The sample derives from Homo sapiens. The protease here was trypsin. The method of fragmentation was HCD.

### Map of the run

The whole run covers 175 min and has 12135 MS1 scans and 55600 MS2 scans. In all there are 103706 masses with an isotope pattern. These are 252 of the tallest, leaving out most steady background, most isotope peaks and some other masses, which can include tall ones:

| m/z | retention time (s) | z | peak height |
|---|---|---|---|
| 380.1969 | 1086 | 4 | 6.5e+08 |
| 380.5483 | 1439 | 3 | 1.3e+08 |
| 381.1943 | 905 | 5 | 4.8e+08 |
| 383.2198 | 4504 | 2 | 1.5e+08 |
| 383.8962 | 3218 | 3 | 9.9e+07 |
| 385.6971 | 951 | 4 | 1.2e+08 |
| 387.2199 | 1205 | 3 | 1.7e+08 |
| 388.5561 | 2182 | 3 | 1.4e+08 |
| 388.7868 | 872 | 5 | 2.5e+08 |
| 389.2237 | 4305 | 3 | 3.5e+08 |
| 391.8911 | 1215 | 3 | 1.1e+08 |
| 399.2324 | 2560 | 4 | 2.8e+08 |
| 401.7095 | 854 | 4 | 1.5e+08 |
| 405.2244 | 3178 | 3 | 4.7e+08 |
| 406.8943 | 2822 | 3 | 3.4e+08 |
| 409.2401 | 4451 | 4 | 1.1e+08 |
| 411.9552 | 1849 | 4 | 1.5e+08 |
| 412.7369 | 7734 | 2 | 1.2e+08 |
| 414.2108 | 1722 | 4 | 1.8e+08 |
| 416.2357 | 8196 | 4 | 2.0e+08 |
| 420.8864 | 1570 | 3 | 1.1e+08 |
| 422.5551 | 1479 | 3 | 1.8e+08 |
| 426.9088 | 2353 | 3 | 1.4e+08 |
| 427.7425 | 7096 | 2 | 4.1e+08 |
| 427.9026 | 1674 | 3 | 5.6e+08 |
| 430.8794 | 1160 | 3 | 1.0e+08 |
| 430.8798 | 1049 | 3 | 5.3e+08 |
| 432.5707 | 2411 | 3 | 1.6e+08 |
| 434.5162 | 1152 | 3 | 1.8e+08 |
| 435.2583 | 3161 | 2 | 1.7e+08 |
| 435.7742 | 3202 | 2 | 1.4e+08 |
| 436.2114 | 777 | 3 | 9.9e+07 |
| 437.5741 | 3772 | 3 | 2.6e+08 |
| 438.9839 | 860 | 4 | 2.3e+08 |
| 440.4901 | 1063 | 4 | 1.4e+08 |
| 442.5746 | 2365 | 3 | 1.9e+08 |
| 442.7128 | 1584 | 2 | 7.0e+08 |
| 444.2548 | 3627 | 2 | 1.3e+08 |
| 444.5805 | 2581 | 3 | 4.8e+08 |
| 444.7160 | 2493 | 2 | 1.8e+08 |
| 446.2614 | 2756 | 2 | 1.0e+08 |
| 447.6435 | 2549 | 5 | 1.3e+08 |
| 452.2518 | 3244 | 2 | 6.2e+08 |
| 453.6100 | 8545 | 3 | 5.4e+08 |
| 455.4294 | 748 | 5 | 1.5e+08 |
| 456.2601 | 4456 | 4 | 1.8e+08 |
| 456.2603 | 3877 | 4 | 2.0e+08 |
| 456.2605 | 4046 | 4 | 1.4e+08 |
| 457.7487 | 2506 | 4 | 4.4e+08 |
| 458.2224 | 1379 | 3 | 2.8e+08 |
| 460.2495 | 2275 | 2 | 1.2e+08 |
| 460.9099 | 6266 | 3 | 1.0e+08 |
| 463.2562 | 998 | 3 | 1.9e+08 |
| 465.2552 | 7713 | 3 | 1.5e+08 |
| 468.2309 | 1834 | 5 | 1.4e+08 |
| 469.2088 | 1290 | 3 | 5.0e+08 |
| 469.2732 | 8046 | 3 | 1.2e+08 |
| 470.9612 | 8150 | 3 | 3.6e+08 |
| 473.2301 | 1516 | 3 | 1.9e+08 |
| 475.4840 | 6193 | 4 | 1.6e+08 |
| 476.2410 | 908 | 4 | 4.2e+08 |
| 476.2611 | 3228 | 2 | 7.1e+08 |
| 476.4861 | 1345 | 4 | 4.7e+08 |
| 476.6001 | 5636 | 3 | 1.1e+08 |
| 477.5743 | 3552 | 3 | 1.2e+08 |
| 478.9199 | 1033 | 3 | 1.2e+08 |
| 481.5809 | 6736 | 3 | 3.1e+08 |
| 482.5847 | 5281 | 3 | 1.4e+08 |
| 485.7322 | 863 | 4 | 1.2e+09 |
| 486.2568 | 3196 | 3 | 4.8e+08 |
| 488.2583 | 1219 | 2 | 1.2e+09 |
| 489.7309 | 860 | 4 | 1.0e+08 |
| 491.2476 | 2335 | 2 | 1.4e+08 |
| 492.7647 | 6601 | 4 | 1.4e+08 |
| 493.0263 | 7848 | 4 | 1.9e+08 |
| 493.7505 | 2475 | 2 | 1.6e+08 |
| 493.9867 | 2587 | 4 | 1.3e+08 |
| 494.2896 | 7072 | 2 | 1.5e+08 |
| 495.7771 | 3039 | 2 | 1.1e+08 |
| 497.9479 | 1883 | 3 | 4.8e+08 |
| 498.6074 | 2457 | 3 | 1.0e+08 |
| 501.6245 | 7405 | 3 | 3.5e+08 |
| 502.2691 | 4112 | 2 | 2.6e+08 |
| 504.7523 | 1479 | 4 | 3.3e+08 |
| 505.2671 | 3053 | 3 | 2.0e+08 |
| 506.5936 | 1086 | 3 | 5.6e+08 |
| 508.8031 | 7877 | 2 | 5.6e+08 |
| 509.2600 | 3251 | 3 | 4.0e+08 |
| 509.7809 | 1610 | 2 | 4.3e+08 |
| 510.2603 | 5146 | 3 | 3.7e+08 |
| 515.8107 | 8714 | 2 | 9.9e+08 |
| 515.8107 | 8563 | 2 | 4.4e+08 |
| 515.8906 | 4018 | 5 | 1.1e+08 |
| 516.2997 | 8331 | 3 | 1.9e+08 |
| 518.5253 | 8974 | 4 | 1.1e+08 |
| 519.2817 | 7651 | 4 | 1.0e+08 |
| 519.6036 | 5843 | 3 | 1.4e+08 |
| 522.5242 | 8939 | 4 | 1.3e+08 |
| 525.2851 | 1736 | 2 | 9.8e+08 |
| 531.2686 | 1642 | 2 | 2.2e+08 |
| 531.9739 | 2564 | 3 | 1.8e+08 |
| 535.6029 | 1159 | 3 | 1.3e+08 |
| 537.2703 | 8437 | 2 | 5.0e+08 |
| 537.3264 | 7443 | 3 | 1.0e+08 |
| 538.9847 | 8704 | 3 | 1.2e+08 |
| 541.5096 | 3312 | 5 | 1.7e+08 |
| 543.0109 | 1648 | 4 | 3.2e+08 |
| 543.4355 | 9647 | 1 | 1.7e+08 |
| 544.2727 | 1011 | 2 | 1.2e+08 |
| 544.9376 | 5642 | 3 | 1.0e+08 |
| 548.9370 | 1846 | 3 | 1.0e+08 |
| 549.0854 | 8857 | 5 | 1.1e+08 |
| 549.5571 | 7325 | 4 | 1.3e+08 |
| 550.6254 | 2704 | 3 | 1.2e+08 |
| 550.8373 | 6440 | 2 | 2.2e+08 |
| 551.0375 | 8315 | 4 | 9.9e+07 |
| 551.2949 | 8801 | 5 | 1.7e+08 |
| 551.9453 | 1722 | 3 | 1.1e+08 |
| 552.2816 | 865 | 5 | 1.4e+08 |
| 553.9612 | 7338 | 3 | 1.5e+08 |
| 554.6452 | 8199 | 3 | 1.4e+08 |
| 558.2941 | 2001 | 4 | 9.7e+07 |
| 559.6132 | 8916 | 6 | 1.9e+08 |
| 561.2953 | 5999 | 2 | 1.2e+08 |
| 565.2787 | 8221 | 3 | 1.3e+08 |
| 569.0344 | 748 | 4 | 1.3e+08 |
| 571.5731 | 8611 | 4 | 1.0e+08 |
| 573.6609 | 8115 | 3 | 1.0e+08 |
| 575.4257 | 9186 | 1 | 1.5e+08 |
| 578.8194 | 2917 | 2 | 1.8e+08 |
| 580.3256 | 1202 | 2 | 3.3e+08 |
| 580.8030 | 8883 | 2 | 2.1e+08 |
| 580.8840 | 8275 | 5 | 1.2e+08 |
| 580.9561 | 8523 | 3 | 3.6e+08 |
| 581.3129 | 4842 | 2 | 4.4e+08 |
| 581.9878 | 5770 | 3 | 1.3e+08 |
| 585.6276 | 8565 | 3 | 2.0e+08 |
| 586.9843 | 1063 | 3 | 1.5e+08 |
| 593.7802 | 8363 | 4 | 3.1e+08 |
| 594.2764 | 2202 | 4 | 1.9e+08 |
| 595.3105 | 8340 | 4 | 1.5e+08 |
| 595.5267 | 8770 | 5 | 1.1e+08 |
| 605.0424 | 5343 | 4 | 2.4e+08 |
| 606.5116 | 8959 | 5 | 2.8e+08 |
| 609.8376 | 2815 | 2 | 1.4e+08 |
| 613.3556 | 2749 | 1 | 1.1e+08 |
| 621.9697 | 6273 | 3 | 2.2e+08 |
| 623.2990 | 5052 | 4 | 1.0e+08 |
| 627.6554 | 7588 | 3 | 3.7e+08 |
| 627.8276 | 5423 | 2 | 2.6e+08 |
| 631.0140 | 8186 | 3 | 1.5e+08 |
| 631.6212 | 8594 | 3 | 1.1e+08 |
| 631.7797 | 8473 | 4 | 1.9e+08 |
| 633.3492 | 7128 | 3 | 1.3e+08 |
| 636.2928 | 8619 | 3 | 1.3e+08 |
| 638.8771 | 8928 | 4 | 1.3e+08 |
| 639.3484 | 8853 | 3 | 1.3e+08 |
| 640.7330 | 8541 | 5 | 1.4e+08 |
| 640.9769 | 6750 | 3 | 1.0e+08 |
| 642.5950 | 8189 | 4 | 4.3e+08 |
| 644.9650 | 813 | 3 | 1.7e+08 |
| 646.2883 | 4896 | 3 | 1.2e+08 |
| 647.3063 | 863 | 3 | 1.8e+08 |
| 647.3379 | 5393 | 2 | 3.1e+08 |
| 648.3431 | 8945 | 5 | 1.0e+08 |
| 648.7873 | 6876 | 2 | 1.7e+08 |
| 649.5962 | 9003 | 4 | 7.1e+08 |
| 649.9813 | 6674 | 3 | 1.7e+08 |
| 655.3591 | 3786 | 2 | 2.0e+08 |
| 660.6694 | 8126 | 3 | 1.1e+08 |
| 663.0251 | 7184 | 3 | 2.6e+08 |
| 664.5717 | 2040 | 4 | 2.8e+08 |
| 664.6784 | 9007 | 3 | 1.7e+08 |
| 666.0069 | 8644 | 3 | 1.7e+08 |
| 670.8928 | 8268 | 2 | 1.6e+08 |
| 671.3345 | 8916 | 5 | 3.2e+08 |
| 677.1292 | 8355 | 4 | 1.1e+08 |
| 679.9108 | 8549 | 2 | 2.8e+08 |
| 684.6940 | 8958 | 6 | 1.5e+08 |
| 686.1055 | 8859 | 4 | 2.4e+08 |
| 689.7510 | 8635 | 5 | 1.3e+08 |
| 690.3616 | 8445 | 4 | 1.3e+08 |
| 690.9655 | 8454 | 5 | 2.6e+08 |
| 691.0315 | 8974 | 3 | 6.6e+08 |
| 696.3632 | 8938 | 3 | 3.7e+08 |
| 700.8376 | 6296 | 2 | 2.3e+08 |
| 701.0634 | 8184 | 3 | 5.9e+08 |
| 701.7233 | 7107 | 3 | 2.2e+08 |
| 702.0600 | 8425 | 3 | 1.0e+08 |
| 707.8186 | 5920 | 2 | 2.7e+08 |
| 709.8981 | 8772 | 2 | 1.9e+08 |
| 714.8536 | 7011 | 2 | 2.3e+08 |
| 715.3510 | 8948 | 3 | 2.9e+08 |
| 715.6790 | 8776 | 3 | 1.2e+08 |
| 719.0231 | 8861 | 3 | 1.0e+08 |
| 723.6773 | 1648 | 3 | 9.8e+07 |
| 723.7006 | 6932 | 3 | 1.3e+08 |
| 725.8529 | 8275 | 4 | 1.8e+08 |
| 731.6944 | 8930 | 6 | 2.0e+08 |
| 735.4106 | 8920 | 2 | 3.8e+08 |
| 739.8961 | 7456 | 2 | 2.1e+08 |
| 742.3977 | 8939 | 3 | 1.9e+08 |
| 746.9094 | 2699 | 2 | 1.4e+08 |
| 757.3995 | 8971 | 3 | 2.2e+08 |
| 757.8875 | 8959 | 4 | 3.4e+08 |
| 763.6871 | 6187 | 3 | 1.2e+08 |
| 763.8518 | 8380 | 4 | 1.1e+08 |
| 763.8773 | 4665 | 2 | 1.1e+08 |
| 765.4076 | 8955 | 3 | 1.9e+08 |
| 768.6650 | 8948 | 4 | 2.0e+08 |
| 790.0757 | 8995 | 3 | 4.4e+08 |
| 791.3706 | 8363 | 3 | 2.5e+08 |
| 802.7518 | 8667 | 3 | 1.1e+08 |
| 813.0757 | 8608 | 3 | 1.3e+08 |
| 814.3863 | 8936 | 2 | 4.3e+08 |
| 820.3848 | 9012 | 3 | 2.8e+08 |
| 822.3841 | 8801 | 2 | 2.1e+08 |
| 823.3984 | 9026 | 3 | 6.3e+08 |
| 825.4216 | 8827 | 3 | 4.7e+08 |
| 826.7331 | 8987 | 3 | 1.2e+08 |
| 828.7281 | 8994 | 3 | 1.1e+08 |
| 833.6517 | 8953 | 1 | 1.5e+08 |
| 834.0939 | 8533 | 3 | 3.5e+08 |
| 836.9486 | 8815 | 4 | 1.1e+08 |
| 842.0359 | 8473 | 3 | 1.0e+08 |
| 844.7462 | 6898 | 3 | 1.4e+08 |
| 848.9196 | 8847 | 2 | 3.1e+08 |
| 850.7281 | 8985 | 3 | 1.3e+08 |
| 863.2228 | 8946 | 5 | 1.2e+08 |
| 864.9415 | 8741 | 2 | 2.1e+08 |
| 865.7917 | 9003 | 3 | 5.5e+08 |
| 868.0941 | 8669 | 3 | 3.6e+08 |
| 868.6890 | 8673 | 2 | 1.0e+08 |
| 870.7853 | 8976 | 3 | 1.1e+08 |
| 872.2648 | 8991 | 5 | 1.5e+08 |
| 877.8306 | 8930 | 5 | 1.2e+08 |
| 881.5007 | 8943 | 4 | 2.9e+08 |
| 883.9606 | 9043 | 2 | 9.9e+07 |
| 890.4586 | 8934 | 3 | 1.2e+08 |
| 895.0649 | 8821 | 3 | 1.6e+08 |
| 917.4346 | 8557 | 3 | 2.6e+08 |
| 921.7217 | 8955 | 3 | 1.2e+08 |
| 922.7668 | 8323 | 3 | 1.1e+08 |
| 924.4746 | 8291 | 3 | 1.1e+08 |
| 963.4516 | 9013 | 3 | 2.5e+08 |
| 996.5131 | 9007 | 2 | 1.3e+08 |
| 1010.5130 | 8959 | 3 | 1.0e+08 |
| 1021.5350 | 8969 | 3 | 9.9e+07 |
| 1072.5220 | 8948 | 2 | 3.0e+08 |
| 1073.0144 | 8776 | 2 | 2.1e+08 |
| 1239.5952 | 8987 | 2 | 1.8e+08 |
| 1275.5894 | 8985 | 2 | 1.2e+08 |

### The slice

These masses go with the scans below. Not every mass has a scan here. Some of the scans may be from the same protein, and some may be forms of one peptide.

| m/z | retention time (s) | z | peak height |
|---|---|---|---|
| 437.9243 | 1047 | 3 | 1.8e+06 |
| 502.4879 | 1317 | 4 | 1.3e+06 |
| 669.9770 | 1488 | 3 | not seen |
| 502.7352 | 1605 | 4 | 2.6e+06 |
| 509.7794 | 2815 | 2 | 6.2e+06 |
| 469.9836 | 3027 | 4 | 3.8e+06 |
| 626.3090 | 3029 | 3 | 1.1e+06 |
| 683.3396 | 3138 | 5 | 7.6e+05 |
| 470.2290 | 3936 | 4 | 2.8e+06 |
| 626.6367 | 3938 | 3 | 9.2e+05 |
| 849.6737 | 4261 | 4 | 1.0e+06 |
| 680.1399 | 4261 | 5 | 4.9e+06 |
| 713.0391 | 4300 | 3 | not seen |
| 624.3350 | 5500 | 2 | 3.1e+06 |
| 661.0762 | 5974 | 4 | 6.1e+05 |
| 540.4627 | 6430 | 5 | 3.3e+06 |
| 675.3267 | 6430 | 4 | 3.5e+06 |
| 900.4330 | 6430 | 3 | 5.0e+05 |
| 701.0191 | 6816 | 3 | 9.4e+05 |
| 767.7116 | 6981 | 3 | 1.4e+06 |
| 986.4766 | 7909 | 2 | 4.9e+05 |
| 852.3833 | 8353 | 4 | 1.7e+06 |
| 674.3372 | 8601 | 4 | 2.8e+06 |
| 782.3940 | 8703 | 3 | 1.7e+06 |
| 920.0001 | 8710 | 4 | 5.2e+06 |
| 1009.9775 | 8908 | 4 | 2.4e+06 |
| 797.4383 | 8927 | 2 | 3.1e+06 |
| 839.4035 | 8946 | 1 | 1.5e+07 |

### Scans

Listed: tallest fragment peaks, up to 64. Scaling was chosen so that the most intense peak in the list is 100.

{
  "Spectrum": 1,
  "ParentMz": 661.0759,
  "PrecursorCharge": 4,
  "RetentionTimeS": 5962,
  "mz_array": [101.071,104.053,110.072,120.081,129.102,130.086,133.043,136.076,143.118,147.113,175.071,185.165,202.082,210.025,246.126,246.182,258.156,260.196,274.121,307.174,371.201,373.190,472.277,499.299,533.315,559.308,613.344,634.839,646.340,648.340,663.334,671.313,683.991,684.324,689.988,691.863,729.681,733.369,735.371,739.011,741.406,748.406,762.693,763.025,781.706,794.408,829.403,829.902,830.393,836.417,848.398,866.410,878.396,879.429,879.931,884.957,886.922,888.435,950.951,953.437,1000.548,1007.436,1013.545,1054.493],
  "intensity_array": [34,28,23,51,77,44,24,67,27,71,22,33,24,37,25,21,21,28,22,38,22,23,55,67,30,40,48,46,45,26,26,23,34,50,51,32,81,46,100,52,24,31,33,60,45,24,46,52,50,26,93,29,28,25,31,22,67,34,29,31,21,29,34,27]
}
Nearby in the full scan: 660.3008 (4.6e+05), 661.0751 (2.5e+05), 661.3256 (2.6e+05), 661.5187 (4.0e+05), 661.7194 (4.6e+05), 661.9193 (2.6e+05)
Sequence: TRLQNQQN(deam)GQRVYTSMSDC(cam)LIK, good
From: Mitochondrial glutamate carrier 1 (SLC25A22, Q9H936)
Fragment annotation:
y6 735.37
y7-H2O 848.40
y1-H2O 129.10
y1 147.11
Imm-Y 136.08
b4 499.30
y15++ 886.92
y14++ isotope 829.90
b5 613.34
y14++ 829.40
y1-NH3 130.09
b5++ 307.17
Imm-Q 101.07
b15++ 888.44
y8 953.44
b15-NH3++ 879.93
y4 533.32
y16++ 950.95
y7 866.41
Imm-M 104.05
y2 260.20
y15-NH3++ 878.40
y9 1054.49
y5 648.34
b14-NH3++ 836.42
b11++ 663.33
int. C(cam)L-CO 246.13
b15-H2O++ 879.43
b6 741.41
Imm-C(cam) 133.04
b13++ 794.41
int. C(cam)L 274.12
b6++ 371.20
b2 258.16

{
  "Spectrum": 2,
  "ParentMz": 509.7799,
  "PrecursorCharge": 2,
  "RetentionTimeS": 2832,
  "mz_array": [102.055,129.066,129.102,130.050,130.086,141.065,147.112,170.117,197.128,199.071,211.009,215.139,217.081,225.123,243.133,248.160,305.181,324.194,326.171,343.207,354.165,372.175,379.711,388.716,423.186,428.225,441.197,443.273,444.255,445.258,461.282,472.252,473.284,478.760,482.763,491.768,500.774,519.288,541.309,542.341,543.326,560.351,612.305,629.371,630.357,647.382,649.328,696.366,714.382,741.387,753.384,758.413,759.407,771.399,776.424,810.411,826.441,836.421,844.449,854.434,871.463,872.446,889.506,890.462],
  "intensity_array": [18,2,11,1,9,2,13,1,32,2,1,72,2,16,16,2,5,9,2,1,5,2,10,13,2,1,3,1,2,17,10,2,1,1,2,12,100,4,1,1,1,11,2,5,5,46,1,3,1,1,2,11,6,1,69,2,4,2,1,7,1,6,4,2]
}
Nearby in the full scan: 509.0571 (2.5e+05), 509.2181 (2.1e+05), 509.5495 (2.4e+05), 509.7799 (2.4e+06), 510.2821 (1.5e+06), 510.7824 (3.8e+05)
Sequence: ELEKSREK, firm
From: Protein FAM133A (FAM133A, Q8N9E0)
Fragment annotation:
p-H2O++ 500.77
a2 215.14
y6 776.42
y5 647.38
a1 102.06
y7++ 445.26
b2 243.13
b2-H2O 225.12
y6++ 388.72
y1 147.11
y1-H2O 129.10
y6-H2O 758.41
y6-H2O++ 379.71
y1-NH3 130.09
y5++ 324.19
b7-H2O 854.43
b7 872.45
b3-H2O 354.17
y5-H2O 629.37
y5-NH3 630.36
y4 519.29
y7 889.51
b3 372.18
a7 844.45

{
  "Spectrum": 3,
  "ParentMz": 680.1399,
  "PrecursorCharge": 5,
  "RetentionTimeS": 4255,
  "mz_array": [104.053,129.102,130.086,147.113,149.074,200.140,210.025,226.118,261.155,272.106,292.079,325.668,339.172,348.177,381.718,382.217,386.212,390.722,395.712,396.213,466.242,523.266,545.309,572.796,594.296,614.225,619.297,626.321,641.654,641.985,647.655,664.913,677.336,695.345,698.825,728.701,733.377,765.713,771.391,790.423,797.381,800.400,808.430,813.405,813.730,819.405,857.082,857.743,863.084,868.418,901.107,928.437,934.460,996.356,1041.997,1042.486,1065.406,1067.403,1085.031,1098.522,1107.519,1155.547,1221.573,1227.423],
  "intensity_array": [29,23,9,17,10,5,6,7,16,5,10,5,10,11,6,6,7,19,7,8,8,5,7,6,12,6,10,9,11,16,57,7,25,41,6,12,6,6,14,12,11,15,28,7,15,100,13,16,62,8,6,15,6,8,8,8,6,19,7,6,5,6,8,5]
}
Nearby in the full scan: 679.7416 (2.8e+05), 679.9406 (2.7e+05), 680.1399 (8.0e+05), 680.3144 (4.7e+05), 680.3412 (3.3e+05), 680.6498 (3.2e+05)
Sequence: AGSHIQTLMGSQSLQHRSREQQPYEGNINK at M+2, good
From: Leucine-rich repeat-containing protein 7 (LRRC7, Q96NW7)
Fragment annotation:
y21+++ 819.41
y22+++ 863.08
b7 695.35
Imm-M 104.05
b8 808.43
b7-H2O 677.34
y1-H2O 129.10
y1 147.11
y2 261.16
y20+++ 800.40
y19+++ 771.39
b8-H2O 790.42
b6 594.30
y18+++ 728.70
b7++ 348.18
b7-H2O++ 339.17
y1-NH3 130.09
b8-H2O++ isotope 396.21
b5 466.24
b8-H2O++ 395.71
y5 545.31
int. QP 226.12
y8 934.46

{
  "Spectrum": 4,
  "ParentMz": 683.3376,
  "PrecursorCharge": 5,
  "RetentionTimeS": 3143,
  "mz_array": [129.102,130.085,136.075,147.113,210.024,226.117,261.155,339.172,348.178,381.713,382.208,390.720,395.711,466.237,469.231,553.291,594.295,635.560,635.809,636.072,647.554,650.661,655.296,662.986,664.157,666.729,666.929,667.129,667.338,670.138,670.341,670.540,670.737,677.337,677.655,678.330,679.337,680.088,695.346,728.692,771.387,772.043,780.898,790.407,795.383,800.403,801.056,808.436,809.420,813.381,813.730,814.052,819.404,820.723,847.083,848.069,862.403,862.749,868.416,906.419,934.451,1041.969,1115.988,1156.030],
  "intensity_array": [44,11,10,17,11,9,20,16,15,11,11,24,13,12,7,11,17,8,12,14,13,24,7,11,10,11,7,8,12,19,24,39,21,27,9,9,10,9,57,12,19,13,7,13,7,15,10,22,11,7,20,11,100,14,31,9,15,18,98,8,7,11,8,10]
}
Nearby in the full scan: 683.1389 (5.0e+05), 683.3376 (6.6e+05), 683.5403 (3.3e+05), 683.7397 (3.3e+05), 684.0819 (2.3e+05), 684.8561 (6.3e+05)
Sequence: AGSHIQTLM(ox)GSQSLQHRSREQQPYEGNINK at M+2, fair; alternatively AGSHIQTLMGSQSLQHRSREQQP(ox)YEGNINK at M+2, speculative
From: Leucine-rich repeat-containing protein 7 (LRRC7, Q96NW7), if the peptide is right
Fragment annotation (first sequence):
y21+++ 819.40
y22+++ 868.42
b7 695.35
y1-H2O 129.10
p-CH4SO^5 2nd isotope 670.54
b7-H2O 677.34
p-CH4SO^5 isotope 670.34
b8 808.44
p-CH4SO^5 3rd isotope 670.74
y2 261.16
p-CH4SO^5 670.14
y19+++ 771.39
y1 147.11
b6 594.30
b7-H2O++ 339.17
y20+++ 800.40
b7++ 348.18
b8-H2O 790.41
b8-H2O++ 395.71
b5 466.24
y18+++ 728.69
y1-NH3 130.09
p-H2O^5 679.34
Imm-Y 136.08
b7-NH3 678.33
int. QP 226.12
b9-H2O++ 469.23
y8 934.45

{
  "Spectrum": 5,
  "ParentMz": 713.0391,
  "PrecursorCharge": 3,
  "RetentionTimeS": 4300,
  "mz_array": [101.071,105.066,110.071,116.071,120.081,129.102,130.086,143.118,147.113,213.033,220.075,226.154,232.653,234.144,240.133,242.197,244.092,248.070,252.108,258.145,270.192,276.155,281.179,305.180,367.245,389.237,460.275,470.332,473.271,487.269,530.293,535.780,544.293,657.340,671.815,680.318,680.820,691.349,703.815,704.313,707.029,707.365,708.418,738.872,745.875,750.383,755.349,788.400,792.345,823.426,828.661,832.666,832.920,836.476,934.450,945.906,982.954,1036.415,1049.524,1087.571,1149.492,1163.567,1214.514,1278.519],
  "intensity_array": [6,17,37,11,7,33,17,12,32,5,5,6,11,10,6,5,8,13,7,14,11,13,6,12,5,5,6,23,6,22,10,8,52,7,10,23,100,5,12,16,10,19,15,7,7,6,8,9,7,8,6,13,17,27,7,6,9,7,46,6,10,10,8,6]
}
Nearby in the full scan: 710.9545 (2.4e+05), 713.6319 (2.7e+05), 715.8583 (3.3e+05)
Sequence: RIPPPFQHNPEYVQQASK at M+1, firm
From: Leucine-rich repeat-containing protein 7 (LRRC7, Q96NW7)
Fragment annotation:
b9++ 544.29
y9 1049.52
Imm-H 110.07
y1-H2O 129.10
y1 147.11
b7 836.48
b8++ 487.27
p-NH3+++ isotope 707.37
y1-NH3 130.09
b6 708.42
y3 305.18
b2 270.19
b4++ 232.65
p-NH3+++ 707.03
y10 1163.57
y2 234.14
b13++ 788.40
b9-NH3++ 535.78
y7 823.43
int. HN 252.11
b12++ 738.87
b11++ 657.34
Imm-F 120.08
Imm-Q 101.07
b5++ 281.18
b9 1087.57
a2 242.20
b3 367.25

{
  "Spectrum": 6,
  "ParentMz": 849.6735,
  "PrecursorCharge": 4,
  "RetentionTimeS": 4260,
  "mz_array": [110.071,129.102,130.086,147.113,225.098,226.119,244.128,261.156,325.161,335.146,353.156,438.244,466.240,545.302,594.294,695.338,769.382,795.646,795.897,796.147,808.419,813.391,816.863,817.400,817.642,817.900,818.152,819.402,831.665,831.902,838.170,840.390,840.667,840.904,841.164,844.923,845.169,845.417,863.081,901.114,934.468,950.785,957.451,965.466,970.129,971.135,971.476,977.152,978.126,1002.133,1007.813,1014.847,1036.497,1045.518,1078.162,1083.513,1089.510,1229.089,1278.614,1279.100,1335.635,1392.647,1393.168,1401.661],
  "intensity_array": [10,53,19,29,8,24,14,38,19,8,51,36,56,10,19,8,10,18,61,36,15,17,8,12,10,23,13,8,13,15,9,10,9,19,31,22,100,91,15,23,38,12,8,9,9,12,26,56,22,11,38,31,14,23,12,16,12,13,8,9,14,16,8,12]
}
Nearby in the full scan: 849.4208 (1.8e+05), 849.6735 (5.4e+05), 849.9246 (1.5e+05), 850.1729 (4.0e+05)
Sequence: AGSHIQTLMGSQSLQHRSREQQPYEGNINK at M+1, fair
From: Leucine-rich repeat-containing protein 7 (LRRC7, Q96NW7), if the peptide is right
Fragment annotation:
p-NH3++++ 845.17
p-NH3++++ isotope 845.42
y27++++ isotope 795.90
y25+++ 977.15
b5 466.24
y1-H2O 129.10
b4 353.16
y2 261.16
y8 934.47
b27+++ 1007.81
y27++++ 2nd isotope 796.15
a5 438.24
y26+++ 1014.85
y1 147.11
int. QP 226.12
b28+++ 1045.52
p-H2O++++ 844.92
a4 325.16
y1-NH3 130.09
b6 594.29
y27++++ 795.65
b11 1083.51
y22+++ 863.08
b8 808.42
y2-NH3 244.13
y29++++ 831.67
y28++++ 817.40
b25+++ 950.79
Imm-H 110.07
y5 545.30
b4-H2O 335.15
int. SH 225.10
y21+++ 819.40
b7 695.34

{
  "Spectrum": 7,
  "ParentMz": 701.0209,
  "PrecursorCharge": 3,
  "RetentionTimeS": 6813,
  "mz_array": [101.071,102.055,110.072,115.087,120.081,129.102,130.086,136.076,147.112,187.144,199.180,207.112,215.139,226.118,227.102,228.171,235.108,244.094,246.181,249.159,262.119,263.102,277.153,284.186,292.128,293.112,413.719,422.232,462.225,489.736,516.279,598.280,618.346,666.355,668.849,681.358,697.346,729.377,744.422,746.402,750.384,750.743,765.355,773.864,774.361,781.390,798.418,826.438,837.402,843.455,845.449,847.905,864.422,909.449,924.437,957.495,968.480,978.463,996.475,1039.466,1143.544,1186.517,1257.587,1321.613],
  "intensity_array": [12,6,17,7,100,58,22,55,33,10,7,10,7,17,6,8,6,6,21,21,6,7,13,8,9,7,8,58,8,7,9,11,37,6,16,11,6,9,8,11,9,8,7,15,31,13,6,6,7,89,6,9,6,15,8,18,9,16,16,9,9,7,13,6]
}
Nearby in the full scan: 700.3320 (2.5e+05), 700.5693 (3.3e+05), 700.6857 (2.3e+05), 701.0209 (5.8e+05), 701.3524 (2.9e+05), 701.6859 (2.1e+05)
Sequence: KVYQFDQSFNPQGSVEVK at M+1, firm
From: Leucine-rich repeat-containing protein 7 (LRRC7, Q96NW7)
Fragment annotation:
Imm-F 120.08
y8 843.46
y8++ 422.23
y1-H2O 129.10
Imm-Y 136.08
y6 618.35
y1 147.11
y1-NH3 130.09
y2 246.18
y9 957.50
int. PQ 226.12
b8 996.48
b8-H2O 978.46
b7 909.45
b6 781.39
b10 1257.59
Imm-Q 101.07
y7 746.40
int. PQGSVE 598.28
int. SF-CO 207.11
b9 1143.54
a8 968.48
int. YQ 292.13
y7-NH3 729.38
y8-NH3++ 413.72
b2 228.17
b8-H2O++ 489.74
int. FD 263.10
int. FN 262.12
int. SF 235.11
int. DQ 244.09
b5 666.36
Imm-E 102.06

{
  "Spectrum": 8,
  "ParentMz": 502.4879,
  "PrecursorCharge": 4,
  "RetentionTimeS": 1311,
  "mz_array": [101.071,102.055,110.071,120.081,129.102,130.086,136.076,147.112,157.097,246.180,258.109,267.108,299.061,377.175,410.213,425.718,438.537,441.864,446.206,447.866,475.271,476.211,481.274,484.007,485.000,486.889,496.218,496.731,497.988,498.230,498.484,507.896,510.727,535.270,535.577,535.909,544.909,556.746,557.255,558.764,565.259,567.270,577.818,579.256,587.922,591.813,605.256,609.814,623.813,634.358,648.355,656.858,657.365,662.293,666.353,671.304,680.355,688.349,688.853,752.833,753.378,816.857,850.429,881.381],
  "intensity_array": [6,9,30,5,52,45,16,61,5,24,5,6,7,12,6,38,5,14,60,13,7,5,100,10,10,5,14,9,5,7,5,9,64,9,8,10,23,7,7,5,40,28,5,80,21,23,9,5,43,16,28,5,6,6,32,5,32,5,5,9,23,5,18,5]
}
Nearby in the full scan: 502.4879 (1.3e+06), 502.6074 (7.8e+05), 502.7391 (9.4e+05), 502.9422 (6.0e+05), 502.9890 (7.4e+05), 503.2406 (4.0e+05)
Sequence: RNGRYEDEHPSYQEVK, firm
From: Leucine-rich repeat-containing protein 7 (LRRC7, Q96NW7)
Fragment annotation:
b9++ 579.26
b8++ 510.73
y1 147.11
b7++ 446.21
y1-H2O 129.10
y1-NH3 130.09
y7++ 425.72
Imm-H 110.07
y2 246.18
y6 753.38
b13+++ 544.91
b14+++ 587.92
y7 850.43
Imm-Y 136.08
b11+++ 447.87
b12++ 752.83
Imm-E 102.06
int. PSYQE 605.26
p-NH3++++ 498.23
Imm-Q 101.07
int. EH 267.11
b11-H2O++ 662.29
int. QE 258.11
b14++ 881.38
int. PSYQ 476.21
p-NH3++++ isotope 498.48
b11++ 671.30
b13++ 816.86
p-H2O++++ 497.99
y9++ 558.76

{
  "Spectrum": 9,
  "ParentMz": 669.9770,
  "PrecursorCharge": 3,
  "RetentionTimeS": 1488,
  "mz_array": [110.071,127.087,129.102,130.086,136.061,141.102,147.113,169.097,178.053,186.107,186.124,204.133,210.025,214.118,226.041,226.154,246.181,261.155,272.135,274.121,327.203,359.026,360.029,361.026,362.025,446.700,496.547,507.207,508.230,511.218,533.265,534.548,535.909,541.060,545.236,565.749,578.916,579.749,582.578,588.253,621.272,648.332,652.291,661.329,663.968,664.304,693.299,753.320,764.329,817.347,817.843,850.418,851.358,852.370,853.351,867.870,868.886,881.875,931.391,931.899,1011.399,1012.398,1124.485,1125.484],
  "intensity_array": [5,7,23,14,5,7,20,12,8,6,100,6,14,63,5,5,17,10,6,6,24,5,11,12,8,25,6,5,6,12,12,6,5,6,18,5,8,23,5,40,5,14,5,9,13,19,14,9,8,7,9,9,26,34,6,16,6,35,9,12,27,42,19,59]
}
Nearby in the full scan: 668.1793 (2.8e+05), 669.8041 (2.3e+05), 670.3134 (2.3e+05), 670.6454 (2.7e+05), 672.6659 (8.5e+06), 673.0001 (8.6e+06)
Relative to scan 8, this peptide measures about 0.99 Da heavier. Recurring here: that scan's y1, y2 and y7. Moved by the same mass, divided by the ion's charge: scan 8's b7++ to 446.70, b8++ to 511.22, b9++ to 579.75, b12++ to 753.32, b13++ to 817.35.
Sequence: RN(deam)GRYEDEHPSYQEVK, firm
From: Leucine-rich repeat-containing protein 7 (LRRC7, Q96NW7)
Fragment annotation:
b14++ 881.88
b7++ 446.70
y1-H2O 129.10
b9++ 579.75
y1 147.11
p-NH3+++ 664.30
y2 246.18
b5 648.33
y1-NH3 130.09
p-H2O+++ 663.97
b15++ isotope 931.90
b8++ 511.22
b13++ isotope 817.84
b15++ 931.39
b12++ 753.32
y7 850.42
b13++ 817.35
b2 272.14
y14++ 868.89
Imm-H 110.07

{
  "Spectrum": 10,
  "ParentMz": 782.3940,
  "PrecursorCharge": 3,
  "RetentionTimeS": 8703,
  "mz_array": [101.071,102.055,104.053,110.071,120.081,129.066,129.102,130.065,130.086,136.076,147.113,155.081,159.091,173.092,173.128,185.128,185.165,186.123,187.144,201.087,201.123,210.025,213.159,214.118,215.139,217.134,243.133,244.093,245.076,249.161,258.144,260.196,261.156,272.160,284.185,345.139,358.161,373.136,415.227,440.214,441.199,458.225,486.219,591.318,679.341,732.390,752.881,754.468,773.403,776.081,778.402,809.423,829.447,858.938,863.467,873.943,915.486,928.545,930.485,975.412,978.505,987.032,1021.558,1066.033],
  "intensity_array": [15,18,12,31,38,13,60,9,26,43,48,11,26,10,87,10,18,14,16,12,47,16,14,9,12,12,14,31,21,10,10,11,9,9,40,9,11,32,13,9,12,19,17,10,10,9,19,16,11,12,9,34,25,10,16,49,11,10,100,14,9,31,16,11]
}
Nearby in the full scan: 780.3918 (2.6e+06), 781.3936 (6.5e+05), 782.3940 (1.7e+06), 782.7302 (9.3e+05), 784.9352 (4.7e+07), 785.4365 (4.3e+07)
Sequence: AGDEILEINNRAADALNSSMLK, firm
From: Rho guanine nucleotide exchange factor TIAM1 (TIAM1, Q13009)
Fragment annotation:
y17++ 930.49
y1-H2O 129.10
y16++ 873.94
y1 147.11
y15++ 809.42
b4 373.14
b3 244.09
y18++ 987.03
y1-NH3 130.09
a5 458.23
y14++ 752.88
Imm-E 102.06
b5 486.22
y8 863.47
a2 101.07
b2 129.07
Imm-M 104.05
int. DEI 358.16
y2 260.20
y6 679.34
a4 345.14

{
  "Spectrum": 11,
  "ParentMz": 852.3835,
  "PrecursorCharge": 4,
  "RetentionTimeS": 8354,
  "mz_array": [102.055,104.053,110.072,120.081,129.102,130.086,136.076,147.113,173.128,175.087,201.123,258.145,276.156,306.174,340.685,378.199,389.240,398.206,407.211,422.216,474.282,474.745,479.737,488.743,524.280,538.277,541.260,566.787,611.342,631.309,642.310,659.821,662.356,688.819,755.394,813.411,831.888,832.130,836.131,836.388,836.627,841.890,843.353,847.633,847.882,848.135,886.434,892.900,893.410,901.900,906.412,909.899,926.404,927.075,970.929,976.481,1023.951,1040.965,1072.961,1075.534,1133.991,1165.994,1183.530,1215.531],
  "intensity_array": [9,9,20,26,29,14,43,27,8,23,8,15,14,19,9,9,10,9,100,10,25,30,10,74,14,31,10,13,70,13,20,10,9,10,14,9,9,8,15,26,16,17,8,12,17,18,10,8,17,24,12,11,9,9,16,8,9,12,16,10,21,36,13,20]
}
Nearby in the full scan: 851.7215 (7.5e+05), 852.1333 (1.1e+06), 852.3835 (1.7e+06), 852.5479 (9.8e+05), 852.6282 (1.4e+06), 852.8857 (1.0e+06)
Sequence: MLGPEHGMSSMSRSQSVPM(ox)LDDEMLTYGSSK at M+2, speculative; alternatively MLGPEHGMSSM(ox)SRSQSVPMLDDEMLTYGSSK at M+2, speculative; alternatively MLGPEHGM(ox)SSMSRSQSVPMLDDEMLTYGSSK at M+2, speculative; alternatively MLGPEHGMSSMSRSQSVP(ox)MLDDEMLTYGSSK at M+2, speculative
From: Leucine-rich repeat-containing protein 7 (LRRC7, Q96NW7), if the peptide is right
Fragment annotation (first sequence):
Imm-Y 136.08
y1-H2O 129.10
y1 147.11
b17++ 901.90
Imm-H 110.07
y6 642.31
y1-NH3 130.09
y7 755.39
y8 886.43
y5 541.26
b19++ 1023.95
y4 378.20
Imm-E 102.06
Imm-M 104.05
b17-H2O++ 892.90

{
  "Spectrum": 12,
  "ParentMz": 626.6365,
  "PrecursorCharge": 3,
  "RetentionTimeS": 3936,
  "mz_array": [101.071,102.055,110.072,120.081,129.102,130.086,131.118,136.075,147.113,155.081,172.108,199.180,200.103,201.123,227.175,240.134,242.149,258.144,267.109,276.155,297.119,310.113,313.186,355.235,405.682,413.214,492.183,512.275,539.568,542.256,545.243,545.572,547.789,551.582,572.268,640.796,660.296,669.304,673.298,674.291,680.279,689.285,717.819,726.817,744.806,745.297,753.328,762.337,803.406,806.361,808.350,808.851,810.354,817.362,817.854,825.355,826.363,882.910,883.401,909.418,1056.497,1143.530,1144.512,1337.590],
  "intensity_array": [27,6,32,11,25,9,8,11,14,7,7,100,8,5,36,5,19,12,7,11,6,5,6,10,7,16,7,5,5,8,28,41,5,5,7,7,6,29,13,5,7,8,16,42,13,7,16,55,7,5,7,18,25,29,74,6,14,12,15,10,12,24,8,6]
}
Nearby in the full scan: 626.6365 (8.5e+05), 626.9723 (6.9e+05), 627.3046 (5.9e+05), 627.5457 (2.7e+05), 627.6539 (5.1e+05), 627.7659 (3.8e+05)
Sequence: ILQAN(deam)GHSFVHMEHEK, firm
From: Leucine-rich repeat-containing protein 7 (LRRC7, Q96NW7)
Fragment annotation:
a2 199.18
y14-NH3++ 817.85
y13++ 762.34
y12++ 726.82
b2 227.18
Imm-H 110.07
y11++ 669.30
y14-H2O++ 817.36
Imm-Q 101.07
y1-H2O 129.10
y6 810.35
y9 1143.53
int. LQ 242.15
y3 413.21
y12-H2O++ 717.82
y13-H2O++ 753.33
y1 147.11
y14++ 826.36
y5 673.30
y15++ 882.91
y8 1056.50
y2-H2O 258.14
y2 276.16
Imm-F 120.08
b3 355.24
y7 909.42
y1-NH3 130.09
int. QA 200.10
y4 542.26
y10++ 640.80
y9++ 572.27
int. QA-CO 172.11
int. EH 267.11
y6++ 405.68
y11 1337.59
int. LQA 313.19
y11-H2O++ 660.30
Imm-E 102.06
int. N(deam)GH 310.11

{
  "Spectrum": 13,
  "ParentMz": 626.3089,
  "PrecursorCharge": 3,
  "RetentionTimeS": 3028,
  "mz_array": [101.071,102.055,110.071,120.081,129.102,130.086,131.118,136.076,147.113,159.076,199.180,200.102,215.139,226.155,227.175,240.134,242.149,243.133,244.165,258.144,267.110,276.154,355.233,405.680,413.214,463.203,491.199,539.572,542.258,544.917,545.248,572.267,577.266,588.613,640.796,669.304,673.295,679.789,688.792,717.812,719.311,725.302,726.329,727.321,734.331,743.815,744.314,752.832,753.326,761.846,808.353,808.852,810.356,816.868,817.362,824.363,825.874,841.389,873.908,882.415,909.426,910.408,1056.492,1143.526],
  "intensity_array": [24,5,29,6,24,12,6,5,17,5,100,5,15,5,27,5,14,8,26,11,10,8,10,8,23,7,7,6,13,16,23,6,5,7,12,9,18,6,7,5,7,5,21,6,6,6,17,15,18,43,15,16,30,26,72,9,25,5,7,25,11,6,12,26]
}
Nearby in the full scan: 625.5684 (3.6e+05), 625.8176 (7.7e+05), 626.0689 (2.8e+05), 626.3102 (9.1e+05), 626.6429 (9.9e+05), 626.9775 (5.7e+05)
Against scan 12, the neutral mass is about 0.98 Da lighter. Shared peaks include that scan's y6, y6++, y7, y8, y9, y9++, y10++ and y11++. Shifted by that mass, divided by the ion's charge: scan 12's y12++ to 726.33, y13++ to 761.85, y14++ to 825.87, y15++ to 882.42.
Sequence: ILQANGHSFVHMEHEK, firm
From: Leucine-rich repeat-containing protein 7 (LRRC7, Q96NW7)
Fragment annotation:
a2 199.18
y14-NH3++ 817.36
y13++ 761.85
y6 810.36
Imm-H 110.07
b2 227.18
y9 1143.53
y14-H2O++ 816.87
y15++ 882.42
y14++ 825.87
Imm-Q 101.07
y1-H2O 129.10
y3 413.21
y12++ 726.33
y13-NH3++ 753.33
y5 673.30
y1 147.11
y13-H2O++ 752.83
int. LQ 242.15
y4 542.26
y10++ 640.80
y8 1056.49
y1-NH3 130.09
y2-H2O 258.14
y7 909.43
int. EH 267.11
b3 355.23
y11++ 669.30
y2 276.15
y6++ 405.68
y15+++ 588.61
y15-NH3++ 873.91
y9++ 572.27
Imm-F 120.08
Imm-E 102.06
y12-NH3++ 717.81
int. QA 200.10

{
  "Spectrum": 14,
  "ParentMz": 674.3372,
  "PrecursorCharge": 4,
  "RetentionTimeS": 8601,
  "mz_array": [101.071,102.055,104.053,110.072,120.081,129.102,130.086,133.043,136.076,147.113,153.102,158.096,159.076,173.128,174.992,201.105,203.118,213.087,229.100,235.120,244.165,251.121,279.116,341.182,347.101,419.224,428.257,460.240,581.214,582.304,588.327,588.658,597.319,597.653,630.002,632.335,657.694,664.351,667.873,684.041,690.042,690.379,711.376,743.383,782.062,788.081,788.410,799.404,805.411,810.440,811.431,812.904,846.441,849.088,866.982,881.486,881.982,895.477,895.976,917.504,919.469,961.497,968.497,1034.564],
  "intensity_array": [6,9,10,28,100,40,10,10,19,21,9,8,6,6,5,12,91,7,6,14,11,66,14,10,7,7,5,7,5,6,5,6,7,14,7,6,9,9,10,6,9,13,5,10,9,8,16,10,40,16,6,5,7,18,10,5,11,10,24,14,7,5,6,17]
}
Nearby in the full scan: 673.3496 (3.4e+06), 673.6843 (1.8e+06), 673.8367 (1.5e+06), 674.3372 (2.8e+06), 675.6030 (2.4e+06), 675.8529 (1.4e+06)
Sequence: FMADC(cam)PHTIGVEFGTRIIEVSGQK at M+2, good
From: Ras-related protein Rab-14 (RAB14, P61106)
Fragment annotation:
Imm-F 120.08
a2 251.12
y1-H2O 129.10
y22+++ 805.41
Imm-H 110.07
y1 147.11
y23+++ 849.09
y19++ 1034.56
y15++ 810.44
y17++ 917.50
int. PH 235.12
b2 279.12
y19+++ isotope 690.38
y1-NH3 130.09
y16++ 866.98
y12++ 667.87
y20+++ 743.38
Imm-C(cam) 133.04
Imm-M 104.05
y18+++ 657.69
Imm-E 102.06
y19+++ 690.04
y4 419.22
int. ADC(cam) 347.10
int. GT 159.08
Imm-Q 101.07

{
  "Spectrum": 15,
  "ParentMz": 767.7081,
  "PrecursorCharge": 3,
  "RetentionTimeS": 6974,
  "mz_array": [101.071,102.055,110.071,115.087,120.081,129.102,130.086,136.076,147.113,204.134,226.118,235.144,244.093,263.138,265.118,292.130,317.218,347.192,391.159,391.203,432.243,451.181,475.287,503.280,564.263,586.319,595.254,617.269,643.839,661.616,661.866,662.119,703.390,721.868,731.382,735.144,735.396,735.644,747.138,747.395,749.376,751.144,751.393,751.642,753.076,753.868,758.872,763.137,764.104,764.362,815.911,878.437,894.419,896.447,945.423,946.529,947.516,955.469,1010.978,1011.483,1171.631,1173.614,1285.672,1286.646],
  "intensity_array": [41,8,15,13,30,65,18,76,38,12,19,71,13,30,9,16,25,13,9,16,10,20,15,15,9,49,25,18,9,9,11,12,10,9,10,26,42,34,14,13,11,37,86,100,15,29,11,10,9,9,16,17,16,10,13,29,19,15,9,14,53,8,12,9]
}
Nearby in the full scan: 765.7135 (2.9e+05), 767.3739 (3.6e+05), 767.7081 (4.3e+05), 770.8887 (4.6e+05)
Sequence: VYQFDQSFNPQGSVEVKAEK at M+1, fair; alternatively VYQFDQSFN(deam)PQGSVEVKAEK, speculative
From: Leucine-rich repeat-containing protein 7 (LRRC7, Q96NW7)
Fragment annotation (first sequence):
Imm-Y 136.08
a2 235.14
y1-H2O 129.10
y11 1171.63
y11++ 586.32
Imm-Q 101.07
y1 147.11
b2 263.14
Imm-F 120.08
int. PQ 226.12
y1-NH3 130.09
y15-NH3++ 815.91
int. YQ 292.13
y17++ 955.47
y4 475.29
y18-NH3++ isotope 1011.48
int. DQ 244.09
y3 347.19
y12 1285.67
int. QFD 391.16
y18-NH3++ 1010.98
Imm-E 102.06

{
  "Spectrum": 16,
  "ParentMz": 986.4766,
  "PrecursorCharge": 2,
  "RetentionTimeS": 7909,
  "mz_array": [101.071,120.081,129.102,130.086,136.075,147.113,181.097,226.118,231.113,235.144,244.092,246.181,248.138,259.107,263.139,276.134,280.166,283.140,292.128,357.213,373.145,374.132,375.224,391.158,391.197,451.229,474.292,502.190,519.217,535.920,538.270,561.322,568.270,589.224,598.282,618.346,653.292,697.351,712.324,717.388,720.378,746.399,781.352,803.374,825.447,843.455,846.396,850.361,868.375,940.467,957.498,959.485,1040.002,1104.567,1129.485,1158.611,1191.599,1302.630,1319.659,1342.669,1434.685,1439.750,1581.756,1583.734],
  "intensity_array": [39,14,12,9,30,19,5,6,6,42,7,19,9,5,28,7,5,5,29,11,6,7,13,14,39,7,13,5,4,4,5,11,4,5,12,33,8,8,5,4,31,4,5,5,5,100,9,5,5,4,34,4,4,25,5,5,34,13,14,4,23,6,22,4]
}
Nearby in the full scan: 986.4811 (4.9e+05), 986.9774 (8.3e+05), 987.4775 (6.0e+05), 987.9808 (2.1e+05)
Sequence: VYQFDQSFNPQGSVEVK, firm
From: Leucine-rich repeat-containing protein 7 (LRRC7, Q96NW7)
Fragment annotation:
y8 843.46
a2 235.14
Imm-Q 101.07
b3 391.20
y11 1191.60
y9 957.50
y6 618.35
Imm-Y 136.08
int. YQ 292.13
b2 263.14
y10 1104.57
y13 1434.69
y14 1581.76
y1 147.11
y2 246.18
int. QFD 391.16
Imm-F 120.08
y12 1319.66
y4 474.29
y3 375.22
y12-NH3 1302.63
y1-H2O 129.10
int. PQGSVE 598.28
y3-H2O 357.21
y5 561.32
y15-H2O++ 846.40
y1-NH3 130.09
int. QF-CO 248.14
b5 653.29
int. DQ 244.09
int. QF 276.13
int. PQ 226.12
y8-H2O 825.45
b7 868.38
b4 538.27
b6 781.35
int. PQG 283.14
b9 1129.49
y9-NH3 940.47
int. QFDQ 519.22
y7 746.40

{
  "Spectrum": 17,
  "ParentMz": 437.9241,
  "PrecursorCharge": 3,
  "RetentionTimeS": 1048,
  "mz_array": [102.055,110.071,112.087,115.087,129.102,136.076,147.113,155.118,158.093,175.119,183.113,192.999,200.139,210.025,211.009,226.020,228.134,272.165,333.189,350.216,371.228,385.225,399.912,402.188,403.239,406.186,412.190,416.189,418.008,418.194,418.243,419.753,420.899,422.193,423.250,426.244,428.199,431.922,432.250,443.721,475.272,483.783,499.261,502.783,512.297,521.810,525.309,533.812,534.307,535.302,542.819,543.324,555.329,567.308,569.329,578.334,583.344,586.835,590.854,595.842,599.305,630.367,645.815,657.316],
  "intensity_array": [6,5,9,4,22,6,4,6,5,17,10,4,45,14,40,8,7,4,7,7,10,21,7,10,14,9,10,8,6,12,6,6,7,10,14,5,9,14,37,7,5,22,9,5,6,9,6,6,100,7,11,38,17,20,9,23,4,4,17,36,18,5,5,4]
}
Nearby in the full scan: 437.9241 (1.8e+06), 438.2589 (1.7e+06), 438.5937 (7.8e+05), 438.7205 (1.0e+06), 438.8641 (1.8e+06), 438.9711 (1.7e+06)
Sequence: NLTQRRPLSAR, firm
From: Leucine-rich repeat-containing protein 7 (LRRC7, Q96NW7)
Fragment annotation:
y9-NH3++ 534.31
a2 200.14
y5 543.32
p-NH3+++ 432.25
y8-NH3++ 483.78
b6++ 385.23
y10-NH3++ 590.85
y1 175.12
p-H2O+++ 431.92
y9++ 542.82
b10++ 569.33
Imm-R-NH3 112.09
y3 333.19
y6++ 350.22
b2 228.13
y10+++ 399.91
b9++ 533.81
y7-NH3++ 419.75
y5-H2O 525.31
y1-NH3 158.09
y5++ 272.17

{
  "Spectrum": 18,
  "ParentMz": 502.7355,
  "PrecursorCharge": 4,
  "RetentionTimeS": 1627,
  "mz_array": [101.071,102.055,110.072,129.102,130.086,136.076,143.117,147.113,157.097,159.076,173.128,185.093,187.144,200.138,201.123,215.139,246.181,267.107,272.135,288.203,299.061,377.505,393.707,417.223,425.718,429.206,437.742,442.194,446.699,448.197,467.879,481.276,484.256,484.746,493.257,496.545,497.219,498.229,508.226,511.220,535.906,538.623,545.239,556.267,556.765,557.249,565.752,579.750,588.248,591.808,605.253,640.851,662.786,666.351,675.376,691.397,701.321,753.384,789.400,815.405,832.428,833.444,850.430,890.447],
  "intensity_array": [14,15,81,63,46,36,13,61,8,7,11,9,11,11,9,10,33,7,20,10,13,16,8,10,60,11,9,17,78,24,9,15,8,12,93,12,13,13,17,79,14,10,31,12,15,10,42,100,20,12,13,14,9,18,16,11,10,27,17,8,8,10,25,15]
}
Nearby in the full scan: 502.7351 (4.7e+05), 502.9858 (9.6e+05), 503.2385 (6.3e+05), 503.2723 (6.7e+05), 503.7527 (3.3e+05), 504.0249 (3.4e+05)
Same neutral mass as scan 9, at another charge, but 2 min later. Recurring here: that scan's b2, b7++, b8++, b9++, y1, y2 and y7.
Sequence: RN(deam)GRYEDEHPSYQEVK, firm
From: Leucine-rich repeat-containing protein 7 (LRRC7, Q96NW7)
Fragment annotation:
b9++ 579.75
Imm-H 110.07
b8++ 511.22
b7++ 446.70
y1-H2O 129.10
y1 147.11
y7++ 425.72
y1-NH3 130.09
Imm-Y 136.08
y2 246.18
b13+++ 545.24
y6 753.38
y7 850.43
b11+++ 448.20
b2 272.14
b14+++ 588.25
y5 666.35
Imm-E 102.06
Imm-Q 101.07
int. PSYQE 605.25
p-H2O++++ 498.23
int. PS 185.09
b11-H2O++ 662.79
int. PS-CO 157.10
int. EH 267.11

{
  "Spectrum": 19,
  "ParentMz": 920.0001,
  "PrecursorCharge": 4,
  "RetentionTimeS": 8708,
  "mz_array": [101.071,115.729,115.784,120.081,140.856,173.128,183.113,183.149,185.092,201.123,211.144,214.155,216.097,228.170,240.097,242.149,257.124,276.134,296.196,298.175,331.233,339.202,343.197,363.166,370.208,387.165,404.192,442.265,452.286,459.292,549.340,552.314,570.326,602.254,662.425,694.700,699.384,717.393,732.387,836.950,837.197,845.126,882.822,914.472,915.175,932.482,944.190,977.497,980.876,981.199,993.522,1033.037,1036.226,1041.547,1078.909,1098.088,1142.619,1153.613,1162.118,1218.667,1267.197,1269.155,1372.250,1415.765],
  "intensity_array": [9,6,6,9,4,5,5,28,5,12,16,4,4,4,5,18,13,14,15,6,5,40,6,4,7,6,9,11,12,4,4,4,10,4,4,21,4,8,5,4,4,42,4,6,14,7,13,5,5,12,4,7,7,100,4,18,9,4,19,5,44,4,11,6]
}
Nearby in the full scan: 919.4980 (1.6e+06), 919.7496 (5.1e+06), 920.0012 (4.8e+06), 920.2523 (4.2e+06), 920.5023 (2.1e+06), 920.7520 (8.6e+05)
Sequence: VTIQQFQSPLPIQIPSSQATRGPQPGRC(cam)LIQTK at M+2, good
From: Leucine-rich repeat-containing protein 7 (LRRC7, Q96NW7)
Fragment annotation:
y19++ 1041.55
y23++ 1267.20
y23+++ 845.13
int. PIQ 339.20
int. PL-CO 183.15
y19+++ 694.70
y21++ 1162.12
int. IQ 242.15
y20++ 1098.09
int. PL 211.14
b3-H2O 296.20
int. QF 276.13
y25+++ 915.18
int. QQ 257.12
y26+++ 944.19
b2 201.12
int. LPIQ 452.29
b4 442.27
y25++ 1372.25
b5 570.33
Imm-F 120.08
Imm-Q 101.07
int. QQF 404.19
b10 1142.62
b6 717.39
int. IQQ 370.21
b8 932.48
y19-NH3++ 1033.04
b8-H2O 914.47
y26++ 1415.77
int. SPL 298.18
int. TIQ 343.20
int. SP 185.09
b2-H2O 183.11
a2 173.13
y22++ 1218.67
y20+++ 732.39
int. FQS 363.17
b6-H2O 699.38
y24+++ 882.82
y21-NH3++ 1153.61
int. PLPIQI 662.43
b5-H2O 552.31
int. IQ-CO 214.16
int. PLPIQ 549.34
int. QS 216.10

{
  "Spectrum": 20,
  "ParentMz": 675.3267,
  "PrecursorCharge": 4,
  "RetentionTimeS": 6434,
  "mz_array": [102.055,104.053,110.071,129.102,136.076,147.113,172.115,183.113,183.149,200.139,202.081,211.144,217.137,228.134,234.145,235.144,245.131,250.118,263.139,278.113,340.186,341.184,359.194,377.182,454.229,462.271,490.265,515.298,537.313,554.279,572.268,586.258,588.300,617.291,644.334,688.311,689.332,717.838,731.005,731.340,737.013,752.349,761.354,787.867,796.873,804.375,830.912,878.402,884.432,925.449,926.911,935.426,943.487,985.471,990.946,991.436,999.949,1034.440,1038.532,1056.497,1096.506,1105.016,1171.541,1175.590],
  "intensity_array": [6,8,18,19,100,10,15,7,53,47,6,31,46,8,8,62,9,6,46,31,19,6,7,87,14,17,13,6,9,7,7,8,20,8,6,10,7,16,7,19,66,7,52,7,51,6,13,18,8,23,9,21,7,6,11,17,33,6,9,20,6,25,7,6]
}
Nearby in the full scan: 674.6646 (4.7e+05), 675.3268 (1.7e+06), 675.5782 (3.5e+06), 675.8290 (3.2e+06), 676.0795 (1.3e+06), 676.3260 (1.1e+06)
Sequence: VYNIPLENYASGSDHLGSHERPDK, firm
From: Leucine-rich repeat-containing protein 7 (LRRC7, Q96NW7)
Fragment annotation:
Imm-Y 136.08
b3 377.18
y20+++ 737.01
a2 235.14
int. IP-CO 183.15
y14++ 761.35
y15++ 796.87
int. NI-CO 200.14
b2 263.14
y18++ 999.95
int. YN 278.11
int. IP 211.14
y20++ 1105.02
y8 925.45
y17++ 935.43
y19++ 1056.50
y10++ 588.30
y1-H2O 129.10
int. PLE 340.19
Imm-H 110.07
y16++ 878.40
a4 462.27
y18-NH3++ 991.44
y13++ 717.84
int. PLEN 454.23
b4 490.27
y18-H2O++ 990.95
y1 147.11
y17-NH3++ 926.91
b2-H2O 245.13
y9 1038.53
int. NI 228.13
int. PLENY 617.29
y3 359.19
y12++ 689.33
y14-H2O++ 752.35
b8 943.49
y15-H2O++ 787.87
y20-NH3++ 1096.51
y4 515.30
y10 1175.59
Imm-E 102.06
y3-H2O 341.18
y5 644.33
int. YN-CO 250.12

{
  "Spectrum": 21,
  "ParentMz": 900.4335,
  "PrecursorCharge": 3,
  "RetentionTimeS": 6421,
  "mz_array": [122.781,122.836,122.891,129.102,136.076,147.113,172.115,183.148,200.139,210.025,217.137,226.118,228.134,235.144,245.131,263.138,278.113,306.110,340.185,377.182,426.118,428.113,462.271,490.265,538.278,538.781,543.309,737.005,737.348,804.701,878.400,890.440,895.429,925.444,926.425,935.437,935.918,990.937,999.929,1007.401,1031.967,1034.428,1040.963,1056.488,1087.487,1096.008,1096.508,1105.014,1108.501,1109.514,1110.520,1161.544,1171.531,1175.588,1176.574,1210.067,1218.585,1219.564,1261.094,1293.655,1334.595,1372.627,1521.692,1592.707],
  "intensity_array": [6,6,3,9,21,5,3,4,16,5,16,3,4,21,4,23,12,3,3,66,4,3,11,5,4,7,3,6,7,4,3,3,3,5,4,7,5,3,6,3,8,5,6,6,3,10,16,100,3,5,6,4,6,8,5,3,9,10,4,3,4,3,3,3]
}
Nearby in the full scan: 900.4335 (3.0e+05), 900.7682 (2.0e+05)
Sequence: VYNIPLENYASGSDHLGSHERPDK at M+1, good
From: Leucine-rich repeat-containing protein 7 (LRRC7, Q96NW7)
Fragment annotation:
y20++ 1105.01
b3 377.18
b2 263.14
a2 235.14
Imm-Y 136.08
int. NI-CO 200.14
y20-NH3++ 1096.51
int. YN 278.11
a4 462.27
y20-H2O++ 1096.01
y22++ 1218.59
y1-H2O 129.10
y10 1175.59
y19++ 1056.49
y8 925.44
b4 490.27
y1 147.11
b2-H2O 245.13
y17-H2O++ 926.43
int. NI 228.13
int. PLE 340.19
y16++ 878.40
y18-H2O++ 990.94
y14 1521.69
b22-H2O++ 1210.07

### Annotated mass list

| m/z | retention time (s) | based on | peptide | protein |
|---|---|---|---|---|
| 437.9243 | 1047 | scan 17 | NLTQRRPLSAR | LRRC7 |
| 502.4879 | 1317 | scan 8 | RNGRYEDEHPSYQEVK | LRRC7 |
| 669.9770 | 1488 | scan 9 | RN(deam)GRYEDEHPSYQEVK | LRRC7 |
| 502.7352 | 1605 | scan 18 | RN(deam)GRYEDEHPSYQEVK | LRRC7 |
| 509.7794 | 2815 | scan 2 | ELEKSREK | FAM133A |
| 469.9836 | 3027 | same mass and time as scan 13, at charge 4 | ILQANGHSFVHMEHEK | LRRC7 |
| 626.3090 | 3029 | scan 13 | ILQANGHSFVHMEHEK | LRRC7 |
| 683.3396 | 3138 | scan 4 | AGSHIQTLM(ox)GSQSLQHRSREQQPYEGNINK at M+2 (uncertain) | LRRC7, if the peptide is right |
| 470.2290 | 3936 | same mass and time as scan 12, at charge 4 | ILQAN(deam)GHSFVHMEHEK | LRRC7 |
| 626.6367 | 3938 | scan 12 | ILQAN(deam)GHSFVHMEHEK | LRRC7 |
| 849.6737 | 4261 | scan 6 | AGSHIQTLMGSQSLQHRSREQQPYEGNINK at M+1 (uncertain) | LRRC7, if the peptide is right |
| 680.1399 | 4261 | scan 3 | AGSHIQTLMGSQSLQHRSREQQPYEGNINK at M+2 | LRRC7 |
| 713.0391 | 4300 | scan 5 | RIPPPFQHNPEYVQQASK at M+1 | LRRC7 |
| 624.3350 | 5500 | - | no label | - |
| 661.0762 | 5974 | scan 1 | TRLQNQQN(deam)GQRVYTSMSDC(cam)LIK | SLC25A22 |
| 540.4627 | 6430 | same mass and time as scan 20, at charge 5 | VYNIPLENYASGSDHLGSHERPDK | LRRC7 |
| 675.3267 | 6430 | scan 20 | VYNIPLENYASGSDHLGSHERPDK | LRRC7 |
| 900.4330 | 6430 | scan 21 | VYNIPLENYASGSDHLGSHERPDK at M+1 | LRRC7 |
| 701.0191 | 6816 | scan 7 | KVYQFDQSFNPQGSVEVK at M+1 | LRRC7 |
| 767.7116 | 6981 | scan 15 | VYQFDQSFNPQGSVEVKAEK at M+1 (uncertain) | LRRC7 |
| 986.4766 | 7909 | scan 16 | VYQFDQSFNPQGSVEVK | LRRC7 |
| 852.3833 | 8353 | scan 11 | MLGPEHGMSSMSRSQSVPM(ox)LDDEMLTYGSSK at M+2 (only a guess) | LRRC7, if the peptide is right |
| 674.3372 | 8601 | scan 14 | FMADC(cam)PHTIGVEFGTRIIEVSGQK at M+2 | RAB14 |
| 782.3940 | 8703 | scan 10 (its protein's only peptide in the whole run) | AGDEILEINNRAADALNSSMLK | TIAM1 (rests on one peptide) |
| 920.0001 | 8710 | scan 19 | VTIQQFQSPLPIQIPSSQATRGPQPGRC(cam)LIQTK at M+2 | LRRC7 |
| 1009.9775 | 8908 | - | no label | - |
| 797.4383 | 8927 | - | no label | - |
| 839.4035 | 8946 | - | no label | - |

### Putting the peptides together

- Scans 3, 5, 7, 8, 9, 12, 13, 15, 16, 17, 18, 19, 20 and 21: 10 peptides of Leucine-rich repeat-containing protein 7 (LRRC7, Q96NW7). These scans cover residues 960-983, 1026-1064, 1168-1183, 1193-1203, 1373-1435 and 1500-1515 of its 1537 residues. Scans 4, 6 and 11 may belong here too.